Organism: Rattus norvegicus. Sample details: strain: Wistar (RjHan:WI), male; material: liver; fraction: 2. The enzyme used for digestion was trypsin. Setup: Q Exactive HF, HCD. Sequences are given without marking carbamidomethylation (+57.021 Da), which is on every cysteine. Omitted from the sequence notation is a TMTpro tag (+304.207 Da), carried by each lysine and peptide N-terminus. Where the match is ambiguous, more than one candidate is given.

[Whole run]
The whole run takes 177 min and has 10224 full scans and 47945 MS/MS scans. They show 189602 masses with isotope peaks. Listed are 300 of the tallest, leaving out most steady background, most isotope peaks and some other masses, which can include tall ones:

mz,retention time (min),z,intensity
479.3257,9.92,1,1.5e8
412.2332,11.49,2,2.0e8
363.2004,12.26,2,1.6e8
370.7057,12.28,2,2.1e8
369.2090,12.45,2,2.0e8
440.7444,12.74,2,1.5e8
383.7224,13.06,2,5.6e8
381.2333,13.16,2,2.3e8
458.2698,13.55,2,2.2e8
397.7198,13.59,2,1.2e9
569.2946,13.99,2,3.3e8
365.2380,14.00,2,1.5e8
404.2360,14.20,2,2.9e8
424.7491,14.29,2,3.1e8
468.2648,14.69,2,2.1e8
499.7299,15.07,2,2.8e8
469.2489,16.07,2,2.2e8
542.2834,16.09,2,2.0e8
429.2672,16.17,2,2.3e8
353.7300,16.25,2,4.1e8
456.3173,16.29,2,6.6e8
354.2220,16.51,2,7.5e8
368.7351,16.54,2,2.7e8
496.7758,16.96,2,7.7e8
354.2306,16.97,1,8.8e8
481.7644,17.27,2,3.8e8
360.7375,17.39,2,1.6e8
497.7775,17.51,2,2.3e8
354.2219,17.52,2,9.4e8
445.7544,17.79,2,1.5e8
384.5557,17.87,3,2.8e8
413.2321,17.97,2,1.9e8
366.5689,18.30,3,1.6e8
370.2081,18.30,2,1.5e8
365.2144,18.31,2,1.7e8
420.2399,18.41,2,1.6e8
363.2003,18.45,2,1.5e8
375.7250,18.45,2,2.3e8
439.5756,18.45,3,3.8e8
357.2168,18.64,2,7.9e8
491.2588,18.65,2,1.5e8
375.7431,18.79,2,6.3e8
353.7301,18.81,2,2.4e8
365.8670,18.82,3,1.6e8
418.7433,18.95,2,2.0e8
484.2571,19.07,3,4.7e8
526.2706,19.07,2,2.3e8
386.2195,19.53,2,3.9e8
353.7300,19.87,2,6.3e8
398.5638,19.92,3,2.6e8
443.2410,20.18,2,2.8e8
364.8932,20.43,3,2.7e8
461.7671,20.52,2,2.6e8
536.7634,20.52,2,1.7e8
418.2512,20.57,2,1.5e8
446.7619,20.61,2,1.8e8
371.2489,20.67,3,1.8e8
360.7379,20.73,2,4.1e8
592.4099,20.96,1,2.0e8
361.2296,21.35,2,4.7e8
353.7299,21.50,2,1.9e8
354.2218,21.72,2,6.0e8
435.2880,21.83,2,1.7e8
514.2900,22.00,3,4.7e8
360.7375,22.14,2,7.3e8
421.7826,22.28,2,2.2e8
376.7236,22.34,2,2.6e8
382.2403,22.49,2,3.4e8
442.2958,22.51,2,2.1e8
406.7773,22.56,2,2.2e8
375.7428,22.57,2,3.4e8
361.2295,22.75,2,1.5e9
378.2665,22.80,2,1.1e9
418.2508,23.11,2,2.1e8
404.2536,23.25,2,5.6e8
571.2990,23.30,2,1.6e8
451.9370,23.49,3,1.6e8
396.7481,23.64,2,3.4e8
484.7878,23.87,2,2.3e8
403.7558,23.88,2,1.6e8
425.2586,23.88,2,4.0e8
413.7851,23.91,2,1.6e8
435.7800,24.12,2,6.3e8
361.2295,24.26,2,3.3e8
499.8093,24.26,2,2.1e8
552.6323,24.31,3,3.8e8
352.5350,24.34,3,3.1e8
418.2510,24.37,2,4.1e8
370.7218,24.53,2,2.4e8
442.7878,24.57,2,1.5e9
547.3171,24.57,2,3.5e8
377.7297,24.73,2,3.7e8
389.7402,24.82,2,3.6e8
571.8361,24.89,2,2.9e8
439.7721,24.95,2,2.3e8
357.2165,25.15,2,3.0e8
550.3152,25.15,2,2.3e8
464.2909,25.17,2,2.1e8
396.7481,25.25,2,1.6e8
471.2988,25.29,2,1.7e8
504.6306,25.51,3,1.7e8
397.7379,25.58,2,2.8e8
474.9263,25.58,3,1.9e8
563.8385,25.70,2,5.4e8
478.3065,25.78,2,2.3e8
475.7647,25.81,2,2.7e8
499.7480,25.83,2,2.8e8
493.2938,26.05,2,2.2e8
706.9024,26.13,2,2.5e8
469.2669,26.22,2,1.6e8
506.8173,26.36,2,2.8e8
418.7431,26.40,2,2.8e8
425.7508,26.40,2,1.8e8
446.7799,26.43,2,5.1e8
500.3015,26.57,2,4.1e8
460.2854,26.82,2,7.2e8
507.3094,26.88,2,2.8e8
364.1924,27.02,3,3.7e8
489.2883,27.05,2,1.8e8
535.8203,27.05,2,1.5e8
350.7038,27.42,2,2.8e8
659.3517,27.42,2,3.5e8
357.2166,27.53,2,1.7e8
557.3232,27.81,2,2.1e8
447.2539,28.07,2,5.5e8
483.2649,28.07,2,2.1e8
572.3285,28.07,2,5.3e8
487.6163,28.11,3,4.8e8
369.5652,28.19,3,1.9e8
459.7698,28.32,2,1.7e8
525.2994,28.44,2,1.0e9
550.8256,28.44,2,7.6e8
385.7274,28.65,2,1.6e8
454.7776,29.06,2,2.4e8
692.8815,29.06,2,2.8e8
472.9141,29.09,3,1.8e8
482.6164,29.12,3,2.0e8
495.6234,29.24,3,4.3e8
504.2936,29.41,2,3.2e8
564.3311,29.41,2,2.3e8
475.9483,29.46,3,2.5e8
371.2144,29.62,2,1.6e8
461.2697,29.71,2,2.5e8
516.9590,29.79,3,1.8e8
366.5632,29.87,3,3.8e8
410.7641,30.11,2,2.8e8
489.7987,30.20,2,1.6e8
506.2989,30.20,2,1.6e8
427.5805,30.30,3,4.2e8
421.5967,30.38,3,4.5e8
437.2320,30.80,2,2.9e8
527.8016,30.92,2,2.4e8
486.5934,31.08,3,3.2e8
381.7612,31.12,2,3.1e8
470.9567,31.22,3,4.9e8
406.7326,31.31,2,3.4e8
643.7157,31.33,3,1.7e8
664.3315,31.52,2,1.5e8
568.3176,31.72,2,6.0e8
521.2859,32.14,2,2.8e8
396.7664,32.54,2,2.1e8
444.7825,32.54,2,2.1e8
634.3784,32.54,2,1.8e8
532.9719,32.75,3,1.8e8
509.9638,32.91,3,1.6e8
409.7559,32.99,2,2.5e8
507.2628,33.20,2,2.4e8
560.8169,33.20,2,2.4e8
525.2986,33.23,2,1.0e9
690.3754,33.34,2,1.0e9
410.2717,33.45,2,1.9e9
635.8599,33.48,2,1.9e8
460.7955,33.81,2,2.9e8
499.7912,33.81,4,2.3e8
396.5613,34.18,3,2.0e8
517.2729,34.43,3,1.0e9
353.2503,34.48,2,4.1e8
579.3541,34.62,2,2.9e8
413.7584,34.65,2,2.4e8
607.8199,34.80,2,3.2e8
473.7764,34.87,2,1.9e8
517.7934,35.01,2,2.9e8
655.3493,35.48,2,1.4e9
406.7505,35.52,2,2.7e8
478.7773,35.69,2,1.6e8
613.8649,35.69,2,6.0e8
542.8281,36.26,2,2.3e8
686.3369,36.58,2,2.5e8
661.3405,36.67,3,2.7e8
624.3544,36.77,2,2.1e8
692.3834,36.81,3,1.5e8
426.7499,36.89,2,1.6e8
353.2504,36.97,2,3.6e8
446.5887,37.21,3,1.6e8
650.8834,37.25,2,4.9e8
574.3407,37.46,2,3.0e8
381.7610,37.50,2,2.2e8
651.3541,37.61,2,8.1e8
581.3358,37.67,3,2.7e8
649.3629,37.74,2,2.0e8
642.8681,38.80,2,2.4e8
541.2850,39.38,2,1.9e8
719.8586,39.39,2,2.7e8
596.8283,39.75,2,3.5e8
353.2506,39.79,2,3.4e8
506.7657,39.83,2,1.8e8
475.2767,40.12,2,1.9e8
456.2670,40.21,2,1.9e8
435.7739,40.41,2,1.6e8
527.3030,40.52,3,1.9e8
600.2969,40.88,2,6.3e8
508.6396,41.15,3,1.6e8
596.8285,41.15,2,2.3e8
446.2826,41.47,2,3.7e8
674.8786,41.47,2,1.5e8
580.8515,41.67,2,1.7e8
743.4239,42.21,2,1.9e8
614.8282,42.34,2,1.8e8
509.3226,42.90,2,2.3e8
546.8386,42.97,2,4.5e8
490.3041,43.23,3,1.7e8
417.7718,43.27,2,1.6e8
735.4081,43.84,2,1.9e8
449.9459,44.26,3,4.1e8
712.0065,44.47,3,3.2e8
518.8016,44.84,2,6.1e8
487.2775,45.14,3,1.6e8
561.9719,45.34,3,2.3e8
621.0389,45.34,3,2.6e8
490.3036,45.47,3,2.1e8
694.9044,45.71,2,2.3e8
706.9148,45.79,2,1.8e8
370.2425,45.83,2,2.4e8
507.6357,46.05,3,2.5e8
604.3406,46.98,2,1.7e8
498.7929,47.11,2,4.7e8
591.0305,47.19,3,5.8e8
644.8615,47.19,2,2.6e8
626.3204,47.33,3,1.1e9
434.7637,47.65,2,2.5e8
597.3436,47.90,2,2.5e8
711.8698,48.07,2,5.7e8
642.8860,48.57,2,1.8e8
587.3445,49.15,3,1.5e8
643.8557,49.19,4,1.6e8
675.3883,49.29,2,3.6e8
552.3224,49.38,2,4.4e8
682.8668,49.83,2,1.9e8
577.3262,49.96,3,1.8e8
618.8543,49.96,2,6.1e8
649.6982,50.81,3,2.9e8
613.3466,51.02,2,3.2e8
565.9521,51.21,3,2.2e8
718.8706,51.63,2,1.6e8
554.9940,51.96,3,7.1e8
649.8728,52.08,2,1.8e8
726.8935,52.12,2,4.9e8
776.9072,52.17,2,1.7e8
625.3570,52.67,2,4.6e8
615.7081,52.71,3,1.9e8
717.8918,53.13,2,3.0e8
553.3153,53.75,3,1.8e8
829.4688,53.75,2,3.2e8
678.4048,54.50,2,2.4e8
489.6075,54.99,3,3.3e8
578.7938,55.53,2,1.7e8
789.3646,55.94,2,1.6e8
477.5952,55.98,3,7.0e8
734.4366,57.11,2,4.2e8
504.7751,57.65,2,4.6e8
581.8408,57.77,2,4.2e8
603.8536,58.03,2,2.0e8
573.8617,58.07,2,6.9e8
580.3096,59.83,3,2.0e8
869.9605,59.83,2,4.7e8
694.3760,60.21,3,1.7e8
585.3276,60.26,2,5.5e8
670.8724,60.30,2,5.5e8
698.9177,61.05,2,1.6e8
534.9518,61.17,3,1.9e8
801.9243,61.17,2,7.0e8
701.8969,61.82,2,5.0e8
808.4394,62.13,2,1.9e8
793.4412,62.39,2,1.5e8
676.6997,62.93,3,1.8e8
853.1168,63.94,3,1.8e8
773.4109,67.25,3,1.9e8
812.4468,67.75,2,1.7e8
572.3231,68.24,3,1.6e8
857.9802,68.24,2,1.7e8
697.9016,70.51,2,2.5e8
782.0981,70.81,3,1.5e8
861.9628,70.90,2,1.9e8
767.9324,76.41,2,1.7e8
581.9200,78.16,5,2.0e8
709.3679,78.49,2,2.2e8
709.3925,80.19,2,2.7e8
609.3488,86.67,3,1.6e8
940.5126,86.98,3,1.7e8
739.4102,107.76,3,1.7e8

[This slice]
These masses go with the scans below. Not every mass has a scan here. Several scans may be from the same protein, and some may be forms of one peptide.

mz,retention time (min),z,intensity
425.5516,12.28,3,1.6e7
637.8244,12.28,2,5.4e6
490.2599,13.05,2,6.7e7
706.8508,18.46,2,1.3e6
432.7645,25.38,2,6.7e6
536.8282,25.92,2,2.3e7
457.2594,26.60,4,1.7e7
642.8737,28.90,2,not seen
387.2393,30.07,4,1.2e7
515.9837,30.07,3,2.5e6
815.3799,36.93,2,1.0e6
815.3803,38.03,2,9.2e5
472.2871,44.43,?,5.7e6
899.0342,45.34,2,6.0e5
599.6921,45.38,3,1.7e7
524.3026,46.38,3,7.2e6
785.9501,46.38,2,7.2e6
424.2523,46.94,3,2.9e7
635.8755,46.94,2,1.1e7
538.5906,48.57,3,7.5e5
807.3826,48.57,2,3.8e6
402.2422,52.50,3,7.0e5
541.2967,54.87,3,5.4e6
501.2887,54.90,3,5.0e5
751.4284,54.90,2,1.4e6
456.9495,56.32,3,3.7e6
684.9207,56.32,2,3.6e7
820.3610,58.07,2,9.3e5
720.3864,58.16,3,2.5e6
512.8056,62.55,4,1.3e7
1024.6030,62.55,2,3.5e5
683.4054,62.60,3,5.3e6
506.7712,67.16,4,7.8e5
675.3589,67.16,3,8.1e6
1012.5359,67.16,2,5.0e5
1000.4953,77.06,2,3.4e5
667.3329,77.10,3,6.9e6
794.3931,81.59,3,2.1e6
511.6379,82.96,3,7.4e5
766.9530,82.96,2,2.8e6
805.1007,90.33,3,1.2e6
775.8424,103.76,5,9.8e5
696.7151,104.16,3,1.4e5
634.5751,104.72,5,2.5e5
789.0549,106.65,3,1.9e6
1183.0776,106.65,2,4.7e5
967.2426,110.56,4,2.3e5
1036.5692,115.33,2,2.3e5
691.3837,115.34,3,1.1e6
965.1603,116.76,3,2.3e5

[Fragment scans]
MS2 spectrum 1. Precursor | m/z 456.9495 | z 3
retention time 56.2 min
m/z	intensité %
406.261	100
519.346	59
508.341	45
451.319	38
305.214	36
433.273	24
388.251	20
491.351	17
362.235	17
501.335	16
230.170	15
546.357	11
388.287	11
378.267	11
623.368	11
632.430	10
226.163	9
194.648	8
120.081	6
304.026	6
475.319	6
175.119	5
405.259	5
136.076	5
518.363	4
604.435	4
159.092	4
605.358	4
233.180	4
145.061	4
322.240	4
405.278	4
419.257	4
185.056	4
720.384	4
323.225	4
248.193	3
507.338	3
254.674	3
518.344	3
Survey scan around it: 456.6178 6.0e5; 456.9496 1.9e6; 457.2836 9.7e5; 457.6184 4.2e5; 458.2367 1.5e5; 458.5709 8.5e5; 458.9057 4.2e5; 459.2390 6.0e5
Peak annotations:
y1^2: 226.16
y2^2: 254.67
whole tag: 305.21
b1: 362.24
y1: 451.32
b2: 475.32
y2: 508.34
y3-18: 605.36
y3: 623.37
Possible identities:
- GLSLADGK (95%)

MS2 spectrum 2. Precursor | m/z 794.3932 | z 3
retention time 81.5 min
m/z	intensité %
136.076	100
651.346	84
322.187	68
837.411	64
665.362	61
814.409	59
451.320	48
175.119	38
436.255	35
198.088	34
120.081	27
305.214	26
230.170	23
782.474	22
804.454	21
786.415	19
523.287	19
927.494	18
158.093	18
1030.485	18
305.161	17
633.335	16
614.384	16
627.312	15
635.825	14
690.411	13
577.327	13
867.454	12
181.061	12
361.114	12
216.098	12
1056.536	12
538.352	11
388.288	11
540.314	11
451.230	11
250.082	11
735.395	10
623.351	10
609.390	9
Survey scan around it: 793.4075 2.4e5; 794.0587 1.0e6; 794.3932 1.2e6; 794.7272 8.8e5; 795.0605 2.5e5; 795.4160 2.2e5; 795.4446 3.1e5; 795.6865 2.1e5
Peak annotations:
imm F: 120.08
imm Y: 136.08
y1-17: 158.09
y1: 175.12
SQ-18 internal: 198.09
SQ internal: 216.10
y2-17: 305.16
whole tag: 305.21
y2: 322.19
b1: 436.26
y3: 451.23
b2: 523.29
a3: 623.35
b3-18: 633.34
b3: 651.35
y5: 665.36
a4: 786.42
b4: 814.41
y7: 837.41
b5: 927.49
b6: 1056.54
Possible identities:
- MSQYLENM[+15.9949]NIGDTIEFR (90%)

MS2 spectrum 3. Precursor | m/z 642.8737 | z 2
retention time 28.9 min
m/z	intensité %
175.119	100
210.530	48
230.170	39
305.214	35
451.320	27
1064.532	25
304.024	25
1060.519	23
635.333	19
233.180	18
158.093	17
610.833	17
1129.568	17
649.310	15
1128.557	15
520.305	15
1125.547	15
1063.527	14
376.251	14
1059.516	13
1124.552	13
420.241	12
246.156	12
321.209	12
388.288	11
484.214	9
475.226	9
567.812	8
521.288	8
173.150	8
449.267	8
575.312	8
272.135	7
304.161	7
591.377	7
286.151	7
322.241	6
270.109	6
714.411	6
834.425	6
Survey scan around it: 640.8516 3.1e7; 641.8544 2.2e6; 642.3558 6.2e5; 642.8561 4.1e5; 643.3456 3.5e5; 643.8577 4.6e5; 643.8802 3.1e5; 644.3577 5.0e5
Peak annotations:
whole tag: 305.21
b1: 376.25
y1: 451.32
b3: 520.31
b4: 635.33
b6: 834.43
Possible identities:
- AGSDAQK (90%)

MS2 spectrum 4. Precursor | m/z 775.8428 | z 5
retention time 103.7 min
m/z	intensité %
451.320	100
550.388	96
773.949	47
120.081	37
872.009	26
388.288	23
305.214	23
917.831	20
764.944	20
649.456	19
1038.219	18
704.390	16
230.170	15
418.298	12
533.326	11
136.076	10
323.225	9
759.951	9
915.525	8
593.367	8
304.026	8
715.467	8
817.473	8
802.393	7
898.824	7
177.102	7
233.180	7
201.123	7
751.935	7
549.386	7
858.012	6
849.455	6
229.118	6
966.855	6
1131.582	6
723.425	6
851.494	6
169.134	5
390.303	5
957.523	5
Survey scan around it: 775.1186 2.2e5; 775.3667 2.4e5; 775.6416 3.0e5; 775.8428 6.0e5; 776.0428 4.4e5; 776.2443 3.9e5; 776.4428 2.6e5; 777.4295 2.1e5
Peak annotations:
imm F: 120.08
imm Y: 136.08
DL-28 internal: 201.12
DL internal: 229.12
whole tag: 305.21
a1: 390.30
b1: 418.30
y1: 451.32
b2: 533.33
y2: 550.39
b8^2: 593.37
y3: 649.46
b4: 704.39
b10^2: 723.43
b11-18^2: 764.94
b11^2: 773.95
b5: 817.47
b13^2: 872.01
b19^3: 898.82
b14^2: 915.53
b20^3: 917.83
b21^3: 966.86
b23^3: 1038.22
b18^2: 1131.58
Possible identities:
- IDGNLVIRPYTPVSSDDDKGFVDLVVK isolated at M+1 (99%)

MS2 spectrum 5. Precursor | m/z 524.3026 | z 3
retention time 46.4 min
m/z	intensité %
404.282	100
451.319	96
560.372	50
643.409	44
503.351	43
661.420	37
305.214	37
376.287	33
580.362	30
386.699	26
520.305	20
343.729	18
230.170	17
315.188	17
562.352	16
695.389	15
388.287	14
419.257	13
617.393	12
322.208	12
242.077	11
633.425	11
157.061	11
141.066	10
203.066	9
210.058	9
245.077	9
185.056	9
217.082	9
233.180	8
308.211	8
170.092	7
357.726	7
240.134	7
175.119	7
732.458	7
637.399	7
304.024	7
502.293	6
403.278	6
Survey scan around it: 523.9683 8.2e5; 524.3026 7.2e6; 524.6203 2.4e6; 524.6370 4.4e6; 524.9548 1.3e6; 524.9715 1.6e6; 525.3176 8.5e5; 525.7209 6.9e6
Peak annotations:
SD-18 internal: 185.06
SD internal: 203.07
DE-28 internal: 217.08
DE internal: 245.08
whole tag: 305.21
a1: 376.29
b1: 404.28
y1: 451.32
b2: 503.35
b3: 560.37
y2-18: 562.35
y2: 580.36
a4: 633.43
b4-18: 643.41
b4: 661.42
y3: 695.39
b5: 732.46
Possible identities:
- VVGTAGSDEK (99%)

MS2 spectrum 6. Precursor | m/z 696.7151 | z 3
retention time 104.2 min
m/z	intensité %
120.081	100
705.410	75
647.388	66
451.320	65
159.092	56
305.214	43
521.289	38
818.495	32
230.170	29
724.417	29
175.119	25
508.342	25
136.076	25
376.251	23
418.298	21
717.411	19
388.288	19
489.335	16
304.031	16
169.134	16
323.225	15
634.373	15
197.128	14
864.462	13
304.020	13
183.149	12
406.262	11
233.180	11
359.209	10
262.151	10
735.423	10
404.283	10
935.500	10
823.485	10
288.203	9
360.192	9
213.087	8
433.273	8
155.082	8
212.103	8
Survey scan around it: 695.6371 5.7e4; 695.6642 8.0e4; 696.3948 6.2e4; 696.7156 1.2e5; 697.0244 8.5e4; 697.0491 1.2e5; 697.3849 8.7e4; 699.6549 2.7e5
Peak annotations:
imm W: 159.09
whole tag: 305.21
b1: 376.25
y1: 451.32
b2: 489.34
y2: 508.34
b4: 705.41
y4: 724.42
b5: 818.50
y5: 823.49
Possible identities:
- ALTDLM[+15.9949]NWVSEGK (99%)
Probable co-eluting peptide: TDLTEAFNMDPVYLR [z=3] - y1 175.12, y2 288.20, b2 521.29, b3 634.37, y5 647.39, b4 735.42, b5 864.46, b6 935.50

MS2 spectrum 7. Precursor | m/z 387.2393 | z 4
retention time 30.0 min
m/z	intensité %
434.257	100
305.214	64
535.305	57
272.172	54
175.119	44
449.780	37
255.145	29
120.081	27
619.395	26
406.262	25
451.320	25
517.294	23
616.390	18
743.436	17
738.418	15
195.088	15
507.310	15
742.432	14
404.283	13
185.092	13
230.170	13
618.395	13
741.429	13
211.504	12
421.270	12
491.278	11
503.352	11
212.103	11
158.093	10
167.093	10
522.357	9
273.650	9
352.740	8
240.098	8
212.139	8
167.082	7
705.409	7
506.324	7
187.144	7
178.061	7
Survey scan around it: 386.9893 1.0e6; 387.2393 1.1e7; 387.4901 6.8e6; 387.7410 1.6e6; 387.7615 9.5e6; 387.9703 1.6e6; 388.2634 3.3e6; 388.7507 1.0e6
Peak annotations:
y1-17: 158.09
GH-28 internal: 167.09
y1: 175.12
GH internal: 195.09
y2-17: 255.15
y2: 272.17
whole tag: 305.21
y3^2: 352.74
a1: 406.26
y4^2: 421.27
b1: 434.26
y5^2: 449.78
y6^2: 506.32
a2: 507.31
b2-18: 517.29
b2: 535.31
b4: 705.41
Possible identities:
- ETLGHKPR (99%)

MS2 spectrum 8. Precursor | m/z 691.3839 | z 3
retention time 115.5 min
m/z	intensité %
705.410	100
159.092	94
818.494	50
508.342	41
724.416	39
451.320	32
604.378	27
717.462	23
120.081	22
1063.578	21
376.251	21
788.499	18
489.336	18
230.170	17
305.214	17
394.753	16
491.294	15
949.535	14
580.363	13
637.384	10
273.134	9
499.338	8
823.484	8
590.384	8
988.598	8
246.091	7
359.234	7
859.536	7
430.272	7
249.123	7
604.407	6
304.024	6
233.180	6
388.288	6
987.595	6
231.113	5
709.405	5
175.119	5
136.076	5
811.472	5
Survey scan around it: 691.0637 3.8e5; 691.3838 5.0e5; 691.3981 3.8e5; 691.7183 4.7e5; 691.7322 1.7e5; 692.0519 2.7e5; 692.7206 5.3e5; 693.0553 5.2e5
Against scan 6, the neutral mass is about 15.99 Da lighter. Recurring here: that scan's b1, b2, b4, b5, y1, y2, y4 and y5.
Peak annotations:
imm W: 159.09
MN internal: 246.09
whole tag: 305.21
b1: 376.25
y1: 451.32
b2: 489.34
y2: 508.34
b3: 590.38
y3: 637.38
b4: 705.41
y4: 724.42
b5: 818.49
y5: 823.48
b6: 949.54
b7: 1063.58
Possible identities:
- ALTDLMNWVSEGK (99%)

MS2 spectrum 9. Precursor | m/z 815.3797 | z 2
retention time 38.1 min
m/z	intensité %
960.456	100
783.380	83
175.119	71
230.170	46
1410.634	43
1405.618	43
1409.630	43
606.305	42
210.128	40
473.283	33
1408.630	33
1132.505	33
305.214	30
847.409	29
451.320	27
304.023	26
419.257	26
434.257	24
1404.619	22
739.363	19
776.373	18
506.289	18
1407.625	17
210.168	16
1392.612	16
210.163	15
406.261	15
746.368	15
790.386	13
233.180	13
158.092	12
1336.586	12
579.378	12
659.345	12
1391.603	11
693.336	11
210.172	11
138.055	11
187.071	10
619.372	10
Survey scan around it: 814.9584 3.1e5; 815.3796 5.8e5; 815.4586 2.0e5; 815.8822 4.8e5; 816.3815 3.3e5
Peak annotations:
y1-17: 158.09
y1: 175.12
whole tag: 305.21
a1: 406.26
b1: 434.26
y4: 473.28
b3: 606.31
y6: 659.35
b4: 693.34
b5-64: 776.37
precursor-64^2: 783.38
y7: 790.39
y9-64: 960.46
y11-64: 1132.51
Possible identities:
- EGDSM[+15.9949]MGEQVAR (95%)

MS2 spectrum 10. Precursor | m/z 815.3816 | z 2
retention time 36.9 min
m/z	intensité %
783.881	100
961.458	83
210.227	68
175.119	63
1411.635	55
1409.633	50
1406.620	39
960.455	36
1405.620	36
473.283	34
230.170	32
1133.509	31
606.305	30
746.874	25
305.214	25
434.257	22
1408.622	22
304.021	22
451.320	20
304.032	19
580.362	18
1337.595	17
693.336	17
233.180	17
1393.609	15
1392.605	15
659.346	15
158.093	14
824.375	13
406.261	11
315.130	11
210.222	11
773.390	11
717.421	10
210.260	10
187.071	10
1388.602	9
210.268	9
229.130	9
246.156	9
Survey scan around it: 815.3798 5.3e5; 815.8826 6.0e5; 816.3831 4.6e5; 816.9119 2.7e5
Same precursor as scan 9. A modification may sit on another residue here, which would move the fragments between the two sites. Recurring here: that scan's b1, b3, b4, y1, y4 and y6.
Peak annotations:
y1-17: 158.09
y1: 175.12
y2-17: 229.13
y2: 246.16
whole tag: 305.21
GEQ internal: 315.13
a1: 406.26
b1: 434.26
y4: 473.28
b3: 606.31
y6: 659.35
b4: 693.34
b5: 824.38
y9-64: 960.46
Possible identities:
- EGDSMM[+15.9949]GEQVAR (90%)
- EGDSM[+15.9949]MGEQVAR (10%)
The site of the modification is ambiguous.

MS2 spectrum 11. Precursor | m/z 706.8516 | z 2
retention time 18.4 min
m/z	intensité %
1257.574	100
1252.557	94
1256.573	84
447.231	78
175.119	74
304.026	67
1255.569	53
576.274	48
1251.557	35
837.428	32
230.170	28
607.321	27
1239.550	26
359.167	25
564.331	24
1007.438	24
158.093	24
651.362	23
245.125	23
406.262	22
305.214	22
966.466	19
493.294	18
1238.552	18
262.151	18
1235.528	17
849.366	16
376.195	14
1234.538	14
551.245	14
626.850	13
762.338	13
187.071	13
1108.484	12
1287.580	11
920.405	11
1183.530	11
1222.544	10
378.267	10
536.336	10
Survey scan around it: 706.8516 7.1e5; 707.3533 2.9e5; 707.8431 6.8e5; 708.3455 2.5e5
Peak annotations:
y1-17: 158.09
y1: 175.12
GE internal: 187.07
y2-17: 245.13
y2: 262.15
whole tag: 305.21
y3-17: 359.17
y3: 376.20
a1: 378.27
b1: 406.26
y4: 447.23
b2: 493.29
a3: 536.34
b3: 564.33
y5: 576.27
b4: 651.36
y7: 762.34
b6: 837.43
y8: 849.37
y9: 920.41
b7: 966.47
y10: 1007.44
Possible identities:
- TSASGEEANSR (99%)

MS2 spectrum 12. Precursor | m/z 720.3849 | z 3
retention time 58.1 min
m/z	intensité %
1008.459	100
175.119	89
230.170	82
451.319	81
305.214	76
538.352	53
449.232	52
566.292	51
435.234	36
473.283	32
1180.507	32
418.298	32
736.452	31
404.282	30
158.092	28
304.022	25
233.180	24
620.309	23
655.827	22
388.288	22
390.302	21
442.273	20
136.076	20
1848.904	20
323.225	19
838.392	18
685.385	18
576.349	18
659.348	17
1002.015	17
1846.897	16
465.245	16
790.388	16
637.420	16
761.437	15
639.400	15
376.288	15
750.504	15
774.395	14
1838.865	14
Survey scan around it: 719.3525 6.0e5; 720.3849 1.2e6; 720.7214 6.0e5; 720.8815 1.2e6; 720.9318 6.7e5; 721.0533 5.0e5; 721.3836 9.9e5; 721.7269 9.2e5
Relative to scan 10, the neutral mass is about 529.38 Da heavier. Shared peaks include that scan's y1, y4 and y6.
Peak annotations:
y1-17: 158.09
y1: 175.12
whole tag: 305.21
a1: 390.30
b1: 418.30
y4: 473.28
b5^2: 576.35
y6: 659.35
b7^2: 685.39
y7: 790.39
y9: 1008.46
y11: 1180.51
Possible identities:
- LKEGDSMMGEQVAR (99%)

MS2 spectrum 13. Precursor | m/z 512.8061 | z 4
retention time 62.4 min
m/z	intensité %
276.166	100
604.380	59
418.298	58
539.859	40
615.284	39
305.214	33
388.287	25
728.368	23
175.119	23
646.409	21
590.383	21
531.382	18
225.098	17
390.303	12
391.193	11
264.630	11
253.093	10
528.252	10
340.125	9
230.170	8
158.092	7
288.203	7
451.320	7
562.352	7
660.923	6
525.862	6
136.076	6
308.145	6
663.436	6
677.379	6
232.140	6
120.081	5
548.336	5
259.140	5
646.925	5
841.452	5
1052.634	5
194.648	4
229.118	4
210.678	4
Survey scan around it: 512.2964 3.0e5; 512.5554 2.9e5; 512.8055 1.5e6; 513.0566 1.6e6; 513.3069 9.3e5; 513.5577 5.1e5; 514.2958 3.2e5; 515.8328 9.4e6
Peak annotations:
y1-17: 158.09
y1: 175.12
SH internal: 225.10
ID internal: 229.12
HD internal: 253.09
y2-17: 259.14
y4^2: 264.63
y2: 276.17
whole tag: 305.21
y5^2: 308.15
SHD internal: 340.13
a1: 390.30
y3: 391.19
b1: 418.30
y4: 528.25
b2: 531.38
b4^2: 539.86
DK internal: 548.34
KE internal: 562.35
b5^2: 604.38
y5: 615.28
b3: 646.41
b6^2: 660.92
DKE internal: 677.38
y6: 728.37
y7: 841.45
Possible identities:
- LIDKEIISHDTR (99%)

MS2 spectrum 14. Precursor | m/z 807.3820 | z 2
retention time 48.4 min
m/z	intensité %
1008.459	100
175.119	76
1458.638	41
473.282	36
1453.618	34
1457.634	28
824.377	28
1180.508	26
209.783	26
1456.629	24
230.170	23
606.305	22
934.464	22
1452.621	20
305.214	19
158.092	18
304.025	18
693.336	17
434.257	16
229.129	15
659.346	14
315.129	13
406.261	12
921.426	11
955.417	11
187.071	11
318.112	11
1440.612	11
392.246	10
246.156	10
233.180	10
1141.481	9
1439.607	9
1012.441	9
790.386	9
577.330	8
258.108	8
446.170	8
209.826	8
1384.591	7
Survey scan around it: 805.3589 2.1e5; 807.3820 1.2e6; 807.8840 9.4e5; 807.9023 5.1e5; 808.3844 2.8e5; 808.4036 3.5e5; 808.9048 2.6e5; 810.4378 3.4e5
Compared with scan 9, the neutral mass is about 16.00 Da lighter. Shared peaks include that scan's b1, b3, b4, y1, y4, y6 and y7.
Peak annotations:
y1-17: 158.09
y1: 175.12
GE internal: 187.07
y2-17: 229.13
y2: 246.16
EQ internal: 258.11
whole tag: 305.21
GEQ internal: 315.13
MGE internal: 318.11
a1: 406.26
b1: 434.26
MGEQ internal: 446.17
y4: 473.28
b3: 606.31
y6: 659.35
b4: 693.34
y7: 790.39
b5: 824.38
y8: 921.43
b6: 955.42
y9: 1008.46
b7: 1012.44
b8: 1141.48
y11: 1180.51
Possible identities:
- EGDSMMGEQVAR (99%)

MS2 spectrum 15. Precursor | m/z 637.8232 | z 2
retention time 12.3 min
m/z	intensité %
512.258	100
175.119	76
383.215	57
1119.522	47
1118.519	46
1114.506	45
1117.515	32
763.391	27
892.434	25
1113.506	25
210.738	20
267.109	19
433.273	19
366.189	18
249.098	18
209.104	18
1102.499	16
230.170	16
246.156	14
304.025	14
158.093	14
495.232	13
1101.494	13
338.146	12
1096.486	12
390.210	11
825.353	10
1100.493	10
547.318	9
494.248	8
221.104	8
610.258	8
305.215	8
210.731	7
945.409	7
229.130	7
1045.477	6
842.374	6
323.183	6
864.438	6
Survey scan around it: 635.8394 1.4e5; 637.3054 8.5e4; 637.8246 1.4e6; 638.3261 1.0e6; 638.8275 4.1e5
Peak annotations:
y1-17: 158.09
y1: 175.12
HA internal: 209.10
y2-17: 229.13
y2: 246.16
EH-18 internal: 249.10
EH internal: 267.11
whole tag: 305.22
EHA internal: 338.15
y3-17: 366.19
y3: 383.22
b1: 433.27
y4-18: 494.25
y4-17: 495.23
y4: 512.26
b2: 547.32
y5-17: 610.26
b4: 763.39
y7-17: 825.35
y7: 842.37
a5: 864.44
b5: 892.43
Possible identities:
- QNTDEHAR (99%)

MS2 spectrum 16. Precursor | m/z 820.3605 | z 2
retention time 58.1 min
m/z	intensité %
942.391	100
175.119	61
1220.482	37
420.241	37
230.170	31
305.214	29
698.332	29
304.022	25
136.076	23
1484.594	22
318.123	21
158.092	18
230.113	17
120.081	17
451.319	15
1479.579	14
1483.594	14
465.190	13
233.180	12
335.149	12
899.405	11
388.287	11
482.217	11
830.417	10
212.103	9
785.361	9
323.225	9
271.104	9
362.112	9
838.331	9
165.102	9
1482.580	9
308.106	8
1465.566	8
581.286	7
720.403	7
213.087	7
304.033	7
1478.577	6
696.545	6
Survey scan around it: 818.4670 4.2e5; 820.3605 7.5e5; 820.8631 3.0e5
Peak annotations:
imm F: 120.08
imm Y: 136.08
y1-17: 158.09
y1: 175.12
whole tag: 305.21
FC internal: 308.11
y2-17: 318.12
y2: 335.15
SNC internal: 362.11
b1: 420.24
y3-17: 465.19
y3: 482.22
y4: 581.29
b3: 698.33
b4: 785.36
y6-17: 838.33
b5: 899.41
y7: 942.39
y9: 1220.48
Possible identities:
- DYDSNCVFCR (99%)

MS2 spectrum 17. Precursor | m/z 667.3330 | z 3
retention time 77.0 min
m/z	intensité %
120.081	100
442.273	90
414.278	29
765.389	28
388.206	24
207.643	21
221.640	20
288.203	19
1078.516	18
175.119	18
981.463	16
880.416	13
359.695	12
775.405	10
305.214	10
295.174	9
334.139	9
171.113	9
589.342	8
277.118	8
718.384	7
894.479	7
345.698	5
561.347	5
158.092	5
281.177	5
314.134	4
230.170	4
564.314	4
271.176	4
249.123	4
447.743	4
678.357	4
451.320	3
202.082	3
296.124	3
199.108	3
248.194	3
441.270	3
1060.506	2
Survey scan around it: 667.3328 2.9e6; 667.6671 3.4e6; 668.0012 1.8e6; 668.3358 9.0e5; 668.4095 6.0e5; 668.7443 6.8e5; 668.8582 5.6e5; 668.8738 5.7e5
Peak annotations:
imm F: 120.08
y1-17: 158.09
PT-28 internal: 171.11
y1: 175.12
PT internal: 199.11
SN internal: 202.08
b1^2: 221.64
FE-28 internal: 249.12
y2-17: 271.18
FE internal: 277.12
y2: 288.20
b2^2: 295.17
PTD-18 internal: 296.12
whole tag: 305.21
PTD internal: 314.13
FEG internal: 334.14
b3^2: 359.70
b4^2: 388.21
a1: 414.28
b1: 442.27
a2: 561.35
y4: 564.31
b2: 589.34
y5: 678.36
b3: 718.38
y6: 765.39
b4: 775.41
y7: 880.42
y8: 981.46
y9-18: 1060.51
y9: 1078.52
Possible identities:
- HFEGFPTDSNFELR (99%)

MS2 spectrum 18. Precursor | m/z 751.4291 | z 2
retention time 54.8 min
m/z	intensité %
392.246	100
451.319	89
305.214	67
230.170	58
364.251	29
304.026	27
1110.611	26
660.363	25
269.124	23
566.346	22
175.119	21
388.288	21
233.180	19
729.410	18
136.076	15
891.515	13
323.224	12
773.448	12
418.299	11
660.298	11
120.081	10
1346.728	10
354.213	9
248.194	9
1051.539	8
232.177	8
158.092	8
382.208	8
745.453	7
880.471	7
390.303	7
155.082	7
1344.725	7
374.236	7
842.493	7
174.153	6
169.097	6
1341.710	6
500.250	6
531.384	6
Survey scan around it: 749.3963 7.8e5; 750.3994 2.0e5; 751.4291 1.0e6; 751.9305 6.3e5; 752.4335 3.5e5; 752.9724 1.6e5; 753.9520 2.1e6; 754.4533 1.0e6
Peak annotations:
imm Y: 136.08
PG internal: 155.08
PGN internal: 269.12
whole tag: 305.21
a1: 364.25
PGNL internal: 382.21
b1: 392.25
y1: 451.32
y2: 566.35
PGNLYD internal: 660.30
b4: 660.36
y3: 729.41
a5: 745.45
b5: 773.45
y4: 842.49
b7: 1051.54
y7: 1110.61
Possible identities:
- SPGNLYDK (99%)

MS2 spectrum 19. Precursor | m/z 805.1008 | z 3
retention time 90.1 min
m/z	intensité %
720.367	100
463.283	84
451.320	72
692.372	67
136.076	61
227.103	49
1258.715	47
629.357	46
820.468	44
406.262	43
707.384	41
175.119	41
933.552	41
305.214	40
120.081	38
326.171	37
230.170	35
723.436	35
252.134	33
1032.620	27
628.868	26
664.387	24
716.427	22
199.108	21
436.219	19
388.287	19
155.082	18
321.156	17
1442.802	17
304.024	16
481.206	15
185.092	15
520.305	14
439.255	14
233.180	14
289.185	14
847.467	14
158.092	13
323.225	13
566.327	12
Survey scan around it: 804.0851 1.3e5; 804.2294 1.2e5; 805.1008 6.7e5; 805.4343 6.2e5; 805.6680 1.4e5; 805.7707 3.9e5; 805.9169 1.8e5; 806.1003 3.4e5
Peak annotations:
imm Y: 136.08
GP internal: 155.08
y1-17: 158.09
y1: 175.12
PS internal: 185.09
PE-28 internal: 199.11
PE internal: 227.10
PPG internal: 252.13
whole tag: 305.21
PEV internal: 326.17
b1: 406.26
PPGPS internal: 436.22
PEVI internal: 439.26
b2: 463.28
a4: 692.37
y5: 707.38
b4: 720.37
y6: 820.47
y15^2: 847.47
y7: 933.55
y8: 1032.62
y10: 1258.72
y12: 1442.80
Possible identities:
- TGPCPPGPSPEVIIYQQLR (99%)

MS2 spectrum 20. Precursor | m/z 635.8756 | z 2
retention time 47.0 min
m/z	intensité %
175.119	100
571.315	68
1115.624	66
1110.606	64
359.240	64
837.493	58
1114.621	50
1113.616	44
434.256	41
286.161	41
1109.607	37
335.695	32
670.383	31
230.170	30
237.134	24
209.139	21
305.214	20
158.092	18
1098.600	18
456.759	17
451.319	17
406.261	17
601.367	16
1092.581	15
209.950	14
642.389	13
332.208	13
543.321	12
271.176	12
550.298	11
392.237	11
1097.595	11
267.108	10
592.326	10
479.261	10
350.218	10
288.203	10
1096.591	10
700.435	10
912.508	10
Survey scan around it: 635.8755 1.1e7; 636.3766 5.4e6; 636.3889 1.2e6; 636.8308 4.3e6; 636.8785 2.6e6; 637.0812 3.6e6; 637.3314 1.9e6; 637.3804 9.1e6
Peak annotations:
y1-17: 158.09
y1: 175.12
HV-28 internal: 209.14
HV internal: 237.13
y2-17: 271.18
y2: 288.20
whole tag: 305.21
HVI internal: 350.22
y3: 359.24
b4^2: 392.24
a1: 406.26
b1: 434.26
b5^2: 456.76
HVIE internal: 479.26
a2: 543.32
b2: 571.32
y5: 601.37
a3: 642.39
b3: 670.38
y6: 700.44
y7: 837.49
b5: 912.51
Possible identities:
- EHVIEALR (99%)

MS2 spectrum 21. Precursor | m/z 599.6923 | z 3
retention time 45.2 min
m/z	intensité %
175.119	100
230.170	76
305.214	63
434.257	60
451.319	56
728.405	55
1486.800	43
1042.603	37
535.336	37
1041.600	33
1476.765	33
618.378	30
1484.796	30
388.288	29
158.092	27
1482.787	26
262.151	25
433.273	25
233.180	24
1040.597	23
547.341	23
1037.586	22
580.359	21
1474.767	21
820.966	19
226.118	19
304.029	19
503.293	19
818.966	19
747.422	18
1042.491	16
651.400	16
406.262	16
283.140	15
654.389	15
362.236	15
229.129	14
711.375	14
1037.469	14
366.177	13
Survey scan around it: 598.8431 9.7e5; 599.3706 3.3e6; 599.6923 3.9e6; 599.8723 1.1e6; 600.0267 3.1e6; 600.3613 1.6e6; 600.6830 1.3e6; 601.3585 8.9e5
Peak annotations:
y1-17: 158.09
y1: 175.12
y2-17: 229.13
PQG internal: 283.14
whole tag: 305.21
b1: 362.24
b2: 433.27
y5: 503.29
b5^2: 535.34
y7-17: 711.38
y7: 728.41
Possible identities:
- GAFGKPQGTVAR (90%)

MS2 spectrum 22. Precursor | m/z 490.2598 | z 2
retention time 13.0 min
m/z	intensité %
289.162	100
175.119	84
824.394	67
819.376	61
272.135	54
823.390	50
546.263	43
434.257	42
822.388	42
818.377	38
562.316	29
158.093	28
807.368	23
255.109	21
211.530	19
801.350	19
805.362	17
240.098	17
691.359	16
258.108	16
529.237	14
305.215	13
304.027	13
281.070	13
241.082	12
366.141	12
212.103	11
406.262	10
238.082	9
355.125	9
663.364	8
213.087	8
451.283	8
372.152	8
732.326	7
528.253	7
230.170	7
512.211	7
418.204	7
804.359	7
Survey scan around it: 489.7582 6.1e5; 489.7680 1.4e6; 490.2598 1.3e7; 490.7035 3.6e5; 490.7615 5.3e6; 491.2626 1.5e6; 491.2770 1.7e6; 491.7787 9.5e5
Peak annotations: no assignments
Possible identities: none found

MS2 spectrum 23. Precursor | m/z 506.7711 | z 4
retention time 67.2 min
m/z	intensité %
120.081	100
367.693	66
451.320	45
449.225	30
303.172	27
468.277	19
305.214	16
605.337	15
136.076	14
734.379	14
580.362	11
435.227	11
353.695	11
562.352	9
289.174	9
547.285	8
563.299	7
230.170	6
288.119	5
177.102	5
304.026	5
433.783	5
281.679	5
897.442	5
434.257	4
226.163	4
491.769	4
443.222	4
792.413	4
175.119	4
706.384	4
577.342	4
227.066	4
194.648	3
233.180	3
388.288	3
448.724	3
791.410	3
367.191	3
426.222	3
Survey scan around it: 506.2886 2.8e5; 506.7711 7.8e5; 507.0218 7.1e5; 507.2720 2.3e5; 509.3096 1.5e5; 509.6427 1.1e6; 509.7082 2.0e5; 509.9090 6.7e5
Peak annotations:
imm F: 120.08
imm Y: 136.08
y1^2: 226.16
y2-18^2: 281.68
TEG internal: 288.12
b2^2: 303.17
whole tag: 305.21
b3^2: 367.69
b4^2: 449.23
y1: 451.32
b1: 468.28
b6-18^2: 547.29
y2-18: 562.35
a2: 577.34
y2: 580.36
b2: 605.34
a3: 706.38
b3: 734.38
b4: 897.44
Possible identities:
- YHEYITEGFEK (99%)

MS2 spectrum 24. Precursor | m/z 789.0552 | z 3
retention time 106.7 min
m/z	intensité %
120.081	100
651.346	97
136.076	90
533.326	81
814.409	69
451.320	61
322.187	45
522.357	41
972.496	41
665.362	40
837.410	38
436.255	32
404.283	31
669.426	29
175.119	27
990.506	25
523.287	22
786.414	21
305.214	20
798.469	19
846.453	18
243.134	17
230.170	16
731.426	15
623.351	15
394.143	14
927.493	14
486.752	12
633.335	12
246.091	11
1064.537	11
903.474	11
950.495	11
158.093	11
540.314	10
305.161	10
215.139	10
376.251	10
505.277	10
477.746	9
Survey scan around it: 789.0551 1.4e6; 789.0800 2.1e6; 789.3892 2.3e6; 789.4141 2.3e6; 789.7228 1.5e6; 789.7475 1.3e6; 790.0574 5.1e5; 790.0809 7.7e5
Compared with scan 2, the neutral mass is about 16.01 Da lighter. The peaks in common include scan 2's b2, b3, b4, b5, y1, y2, y5 and y7.
Peak annotations:
imm F: 120.08
imm Y: 136.08
y1-17: 158.09
y1: 175.12
TI internal: 215.14
LE internal: 243.13
NM internal: 246.09
y2-17: 305.16
whole tag: 305.21
y2: 322.19
b1: 436.26
b2-18: 505.28
b2: 523.29
a3: 623.35
b3-18: 633.34
b3: 651.35
y5: 665.36
a4: 786.41
b4: 814.41
y7: 837.41
b5: 927.49
y8: 950.50
y9: 1064.54
Possible identities:
- MSQYLENMNIGDTIEFR (99%)
Probable co-eluting peptide: VEPTDGSFMDAIEFAK [z=3] - y1 451.32, y2 522.36, b2 533.33, y3 669.43, b4 731.43, y4 798.47, b5 846.45, b6 903.47, b7 990.51

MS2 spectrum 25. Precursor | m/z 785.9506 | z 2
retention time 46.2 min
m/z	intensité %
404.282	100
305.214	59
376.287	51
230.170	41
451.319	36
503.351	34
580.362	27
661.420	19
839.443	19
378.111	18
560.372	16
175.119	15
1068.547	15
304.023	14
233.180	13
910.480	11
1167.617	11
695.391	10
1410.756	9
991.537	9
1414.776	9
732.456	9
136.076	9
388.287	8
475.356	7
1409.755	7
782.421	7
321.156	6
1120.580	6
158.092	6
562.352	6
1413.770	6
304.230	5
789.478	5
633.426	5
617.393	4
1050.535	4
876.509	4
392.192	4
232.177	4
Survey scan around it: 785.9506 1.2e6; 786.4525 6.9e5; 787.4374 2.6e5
The same neutral mass as scan 5, at another charge and at about the same time. Recurring here: that scan's b1, b2, b3, b4, b5, y1, y2 and y3.
Peak annotations:
whole tag: 305.21
a1: 376.29
b1: 404.28
y1: 451.32
a2: 475.36
b2: 503.35
b3: 560.37
y2-18: 562.35
y2: 580.36
a4: 633.43
b4: 661.42
y3: 695.39
b5: 732.46
y4: 782.42
b6: 789.48
y5: 839.44
b7: 876.51
y6: 910.48
b8: 991.54
y8-18: 1050.54
y8: 1068.55
b9: 1120.58
y9: 1167.62
Possible identities:
- VVGTAGSDEK (99%)

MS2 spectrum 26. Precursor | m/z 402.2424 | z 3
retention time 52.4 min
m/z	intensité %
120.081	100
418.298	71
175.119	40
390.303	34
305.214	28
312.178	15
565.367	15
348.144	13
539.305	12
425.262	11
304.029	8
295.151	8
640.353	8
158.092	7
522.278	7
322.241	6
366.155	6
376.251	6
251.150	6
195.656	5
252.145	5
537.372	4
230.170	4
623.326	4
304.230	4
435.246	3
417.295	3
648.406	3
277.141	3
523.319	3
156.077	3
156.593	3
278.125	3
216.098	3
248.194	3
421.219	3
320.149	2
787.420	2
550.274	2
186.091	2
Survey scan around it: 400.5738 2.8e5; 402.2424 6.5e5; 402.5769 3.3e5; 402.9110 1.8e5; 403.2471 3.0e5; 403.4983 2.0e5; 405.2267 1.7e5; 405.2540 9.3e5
Peak annotations:
imm F: 120.08
y2^2: 156.59
y1-17: 158.09
y1: 175.12
TN internal: 216.10
LH internal: 251.15
y2-17: 295.15
whole tag: 305.21
y2: 312.18
a1: 390.30
b1: 418.30
y3: 425.26
y4-17: 522.28
a2: 537.37
y4: 539.31
b2: 565.37
y5-17: 623.33
y5: 640.35
b3-18: 648.41
y6: 787.42
Possible identities:
- IFTNLHR (99%)

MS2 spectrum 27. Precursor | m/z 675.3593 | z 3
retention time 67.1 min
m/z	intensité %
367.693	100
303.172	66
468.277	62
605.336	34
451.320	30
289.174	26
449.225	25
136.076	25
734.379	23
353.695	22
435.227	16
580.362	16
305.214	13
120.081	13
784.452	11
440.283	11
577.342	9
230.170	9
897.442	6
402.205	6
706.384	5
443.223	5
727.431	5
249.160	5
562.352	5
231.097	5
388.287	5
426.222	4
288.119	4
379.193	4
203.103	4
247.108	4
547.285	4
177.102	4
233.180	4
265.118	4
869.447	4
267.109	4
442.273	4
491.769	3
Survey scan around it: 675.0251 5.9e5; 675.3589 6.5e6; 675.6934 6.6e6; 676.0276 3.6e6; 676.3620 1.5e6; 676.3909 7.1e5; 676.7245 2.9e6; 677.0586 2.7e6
Same neutral mass as scan 23, in a different charge state and at about the same time. Shared peaks include scan 23's b2, b2^2, b3, b3^2, b4, b4^2, y1 and y2.
Peak annotations:
imm F: 120.08
imm Y: 136.08
TE-28 internal: 203.10
TE internal: 231.10
HE internal: 267.11
TEG internal: 288.12
b2^2: 303.17
whole tag: 305.21
b3^2: 367.69
a1: 440.28
b4^2: 449.23
y1: 451.32
b1: 468.28
b6-18^2: 547.29
y2-18: 562.35
a2: 577.34
y2: 580.36
b2: 605.34
a3: 706.38
y3: 727.43
b3: 734.38
y4: 784.45
a4: 869.45
b4: 897.44
Possible identities:
- YHEYITEGFEK (99%)

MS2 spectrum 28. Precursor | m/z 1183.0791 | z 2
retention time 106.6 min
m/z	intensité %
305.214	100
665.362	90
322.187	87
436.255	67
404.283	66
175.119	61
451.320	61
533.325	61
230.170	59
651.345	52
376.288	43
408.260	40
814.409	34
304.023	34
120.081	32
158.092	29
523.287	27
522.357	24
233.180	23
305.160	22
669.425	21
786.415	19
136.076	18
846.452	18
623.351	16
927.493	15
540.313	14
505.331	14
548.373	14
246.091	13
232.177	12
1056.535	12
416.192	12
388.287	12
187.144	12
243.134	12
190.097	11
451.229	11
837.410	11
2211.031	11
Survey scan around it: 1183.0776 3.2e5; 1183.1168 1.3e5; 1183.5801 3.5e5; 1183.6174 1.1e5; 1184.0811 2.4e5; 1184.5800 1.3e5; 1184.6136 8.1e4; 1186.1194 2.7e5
Same neutral mass as scan 24, in a different charge state and at about the same time. Shared peaks include scan 24's b2, b3, b4, b5, y1, y2, y5 and y7.
Peak annotations:
imm F: 120.08
imm Y: 136.08
y1-17: 158.09
y1: 175.12
LE internal: 243.13
NM internal: 246.09
y2-17: 305.16
whole tag: 305.21
y2: 322.19
a1: 408.26
b1: 436.26
y3: 451.23
b2: 523.29
a3: 623.35
b3: 651.35
y5: 665.36
a4: 786.42
b4: 814.41
y7: 837.41
b5: 927.49
b6: 1056.54
Possible identities:
- MSQYLENMNIGDTIEFR (99%)

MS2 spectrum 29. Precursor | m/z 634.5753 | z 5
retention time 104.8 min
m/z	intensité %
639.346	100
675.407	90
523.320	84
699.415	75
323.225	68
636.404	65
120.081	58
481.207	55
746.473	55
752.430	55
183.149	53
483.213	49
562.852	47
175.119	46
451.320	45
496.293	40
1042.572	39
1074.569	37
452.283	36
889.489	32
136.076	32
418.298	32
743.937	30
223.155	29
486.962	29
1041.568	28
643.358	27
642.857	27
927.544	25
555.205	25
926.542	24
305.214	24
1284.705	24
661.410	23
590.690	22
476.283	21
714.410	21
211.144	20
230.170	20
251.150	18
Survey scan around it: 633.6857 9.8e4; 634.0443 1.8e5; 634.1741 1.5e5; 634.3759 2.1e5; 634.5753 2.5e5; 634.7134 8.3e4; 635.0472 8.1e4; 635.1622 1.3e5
Peak annotations:
imm F: 120.08
imm Y: 136.08
y1: 175.12
whole tag: 305.21
b1: 452.28
y4: 476.28
y5: 639.35
y11^2: 642.86
y11^2 M+1: 643.36
y6: 752.43
y7: 889.49
y9: 1074.57
y11: 1284.71
Possible identities:
- FRFALPSPQHILGLPIGQHIYLSTR isolated at M+3 (85%)

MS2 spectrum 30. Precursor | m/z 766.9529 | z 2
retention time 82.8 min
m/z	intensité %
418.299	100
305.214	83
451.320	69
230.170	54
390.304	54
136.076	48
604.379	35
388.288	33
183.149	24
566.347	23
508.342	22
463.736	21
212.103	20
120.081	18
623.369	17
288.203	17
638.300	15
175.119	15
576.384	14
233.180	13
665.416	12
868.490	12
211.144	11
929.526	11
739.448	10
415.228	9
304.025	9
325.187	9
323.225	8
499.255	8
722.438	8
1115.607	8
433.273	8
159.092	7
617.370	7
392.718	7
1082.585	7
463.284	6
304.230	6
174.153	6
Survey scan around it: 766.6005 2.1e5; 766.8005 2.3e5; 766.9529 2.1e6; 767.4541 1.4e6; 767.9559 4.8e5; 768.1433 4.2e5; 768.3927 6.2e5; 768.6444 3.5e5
Peak annotations:
imm Y: 136.08
imm W: 159.09
whole tag: 305.21
a1: 390.30
b1: 418.30
y1: 451.32
y2: 566.35
a2: 576.38
b2: 604.38
y3: 665.42
a3: 739.45
b4: 868.49
y5: 929.53
b6: 1082.59
y6: 1115.61
Possible identities:
- LWYTVDK (99%)

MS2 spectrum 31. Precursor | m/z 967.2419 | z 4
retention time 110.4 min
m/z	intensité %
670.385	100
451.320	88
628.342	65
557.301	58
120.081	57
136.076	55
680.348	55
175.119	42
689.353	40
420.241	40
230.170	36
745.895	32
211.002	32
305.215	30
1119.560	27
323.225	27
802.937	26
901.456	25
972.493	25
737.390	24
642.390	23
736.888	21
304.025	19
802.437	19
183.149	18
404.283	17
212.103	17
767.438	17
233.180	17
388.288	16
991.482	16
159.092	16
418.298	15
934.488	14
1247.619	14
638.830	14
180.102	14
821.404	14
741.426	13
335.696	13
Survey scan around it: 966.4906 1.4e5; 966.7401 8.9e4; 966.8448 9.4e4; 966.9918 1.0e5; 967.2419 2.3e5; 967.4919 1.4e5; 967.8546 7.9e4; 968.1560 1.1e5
Peak annotations:
imm F: 120.08
y1: 175.12
PN internal: 212.10
whole tag: 305.22
b3^2: 335.70
b1: 420.24
b2: 557.30
y5: 628.34
b9^2: 638.83
a3: 642.39
b3: 670.39
b10-18^2: 680.35
b10^2: 689.35
b11-18^2: 736.89
b11-18^2 M+1: 737.39
y6: 741.43
b11^2: 745.90
b4: 767.44
b12^2: 802.44
b12^2 M+1: 802.94
y7: 901.46
y8: 972.49
y9: 1119.56
y10: 1247.62
Possible identities:
- DHLPPPGEETLILMCGPPPM[+15.9949]IQFACLPNLER isolated at M+3 (60%)
- DHLPPPGEETLILM[+15.9949]CGPPPMIQFACLPNLER isolated at M+3 (40%)
The site of the modification is ambiguous.

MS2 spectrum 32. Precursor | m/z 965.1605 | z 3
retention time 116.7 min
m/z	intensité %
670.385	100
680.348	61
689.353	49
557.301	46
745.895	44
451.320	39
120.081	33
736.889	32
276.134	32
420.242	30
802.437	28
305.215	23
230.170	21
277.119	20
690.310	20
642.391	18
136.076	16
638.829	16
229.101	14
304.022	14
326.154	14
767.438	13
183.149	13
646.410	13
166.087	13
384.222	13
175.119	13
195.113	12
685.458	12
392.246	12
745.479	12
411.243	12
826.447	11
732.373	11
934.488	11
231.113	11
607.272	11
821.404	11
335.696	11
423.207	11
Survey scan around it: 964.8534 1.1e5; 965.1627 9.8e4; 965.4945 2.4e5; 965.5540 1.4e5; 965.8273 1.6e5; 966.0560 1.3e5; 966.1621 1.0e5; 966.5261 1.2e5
Peak annotations:
imm F: 120.08
y1: 166.09
PP internal: 195.11
PM internal: 229.10
y2-18: 276.13
y2-17: 277.12
whole tag: 305.22
PPM internal: 326.15
b3^2: 335.70
b4^2: 384.22
a1: 392.25
b1: 420.24
PPPM internal: 423.21
b2: 557.30
PPPGEE internal: 607.27
b9^2: 638.83
a3: 642.39
b3: 670.39
b10-18^2: 680.35
b10^2: 689.35
y6: 732.37
b11-18^2: 736.89
b11^2: 745.90
b4: 767.44
b12^2: 802.44
Possible identities:
- DHLPPPGEETLILMCGPPPMIQF (90%)

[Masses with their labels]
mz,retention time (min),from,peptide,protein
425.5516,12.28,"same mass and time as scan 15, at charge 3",QNTDEHAR,Stt3b
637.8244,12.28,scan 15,QNTDEHAR,Stt3b
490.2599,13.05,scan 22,unknown,-
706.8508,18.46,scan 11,TSASGEEANSR,Pdlim1
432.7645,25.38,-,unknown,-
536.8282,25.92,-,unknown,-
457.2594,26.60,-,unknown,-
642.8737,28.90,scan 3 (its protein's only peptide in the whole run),AGSDAQK,Nmnat1 (rests on one peptide)
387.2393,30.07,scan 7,ETLGHKPR,Stt3b
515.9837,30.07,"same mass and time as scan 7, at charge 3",ETLGHKPR,Stt3b
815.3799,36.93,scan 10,EGDSMM[+15.9949]GEQVAR (site uncertain),Ptgr1
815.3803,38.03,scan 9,EGDSM[+15.9949]MGEQVAR,Ptgr1
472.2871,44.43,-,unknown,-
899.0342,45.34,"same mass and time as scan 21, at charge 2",GAFGKPQGTVAR,Rpl10
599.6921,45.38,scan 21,GAFGKPQGTVAR,Rpl10
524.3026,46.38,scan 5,VVGTAGSDEK,Ptgr1
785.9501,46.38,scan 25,VVGTAGSDEK,Ptgr1
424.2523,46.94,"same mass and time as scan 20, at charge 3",EHVIEALR,Rpl10
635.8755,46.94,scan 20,EHVIEALR,Rpl10
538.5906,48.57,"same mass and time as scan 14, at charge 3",EGDSMMGEQVAR,Ptgr1
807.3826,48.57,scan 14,EGDSMMGEQVAR,Ptgr1
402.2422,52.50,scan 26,IFTNLHR,Pitpnb
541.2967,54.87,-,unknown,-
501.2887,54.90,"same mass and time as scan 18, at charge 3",SPGNLYDK,Stt3b
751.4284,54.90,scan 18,SPGNLYDK,Stt3b
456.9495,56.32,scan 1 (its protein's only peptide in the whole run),GLSLADGK,Col11a2 (rests on one peptide)
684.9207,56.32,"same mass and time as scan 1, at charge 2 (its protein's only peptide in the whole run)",GLSLADGK,Col11a2 (rests on one peptide)
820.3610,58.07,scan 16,DYDSNCVFCR,Hint3
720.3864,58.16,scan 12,LKEGDSMMGEQVAR,Ptgr1
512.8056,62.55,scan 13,LIDKEIISHDTR,Cyb5r3
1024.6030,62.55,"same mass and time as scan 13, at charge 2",LIDKEIISHDTR,Cyb5r3
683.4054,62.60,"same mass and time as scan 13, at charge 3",LIDKEIISHDTR,Cyb5r3
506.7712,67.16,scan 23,YHEYITEGFEK,Ptgr1
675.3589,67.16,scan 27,YHEYITEGFEK,Ptgr1
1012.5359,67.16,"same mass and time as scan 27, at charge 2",YHEYITEGFEK,Ptgr1
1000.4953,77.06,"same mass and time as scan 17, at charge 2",HFEGFPTDSNFELR,Ptgr1
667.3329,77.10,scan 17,HFEGFPTDSNFELR,Ptgr1
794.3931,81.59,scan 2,MSQYLENM[+15.9949]NIGDTIEFR,Cyb5r3
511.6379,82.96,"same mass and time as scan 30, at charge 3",LWYTVDK,Cyb5r3
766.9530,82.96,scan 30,LWYTVDK,Cyb5r3
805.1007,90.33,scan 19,TGPCPPGPSPEVIIYQQLR,Ptgr1
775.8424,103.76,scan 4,IDGNLVIRPYTPVSSDDDKGFVDLVVK isolated at M+1,Cyb5r3
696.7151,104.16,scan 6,ALTDLM[+15.9949]NWVSEGK,Ptgr1
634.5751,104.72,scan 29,FRFALPSPQHILGLPIGQHIYLSTR isolated at M+3,Cyb5r3
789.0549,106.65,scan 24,MSQYLENMNIGDTIEFR,Cyb5r3
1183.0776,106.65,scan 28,MSQYLENMNIGDTIEFR,Cyb5r3
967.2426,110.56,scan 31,DHLPPPGEETLILMCGPPPM[+15.9949]IQFACLPNLER isolated at M+3 (site uncertain),Cyb5r3
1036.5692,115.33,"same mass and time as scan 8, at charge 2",ALTDLMNWVSEGK,Ptgr1
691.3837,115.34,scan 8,ALTDLMNWVSEGK,Ptgr1
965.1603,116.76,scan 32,DHLPPPGEETLILMCGPPPMIQF,Cyb5r3

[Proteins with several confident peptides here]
- Scans 2, 4, 13, 24, 28, 29, 30, 31 and 32: 7 peptides of NADH-cytochrome b5 reductase 3 (Cyb5r3, P20070). These scans cover residues 47-58, 60-111, 127-143, 235-241 and 260-290 of its 301 residues.
- Scans 5, 6, 8, 9, 10, 12, 14, 17, 19, 23, 25 and 27: 7 peptides of Prostaglandin reductase 1 (Ptgr1, P97584). These scans cover residues 12-25, 57-70, 169-178, 248-266, 283-295 and 298-308 of its 329 residues.
- Scans 7, 15 and 18: 3 peptides of dolichyl-diphosphooligosaccharide--protein glycotransferase (Stt3b, A0ABK0L9F4). These scans cover residues 504-511, 591-598 and 777-784 of its 859 residues.
- Scans 20 and 21: 2 peptides of Large ribosomal subunit protein uL16 (Rpl10, Q6PDV7). These scans cover residues 117-128 and 146-153 of its 214 residues.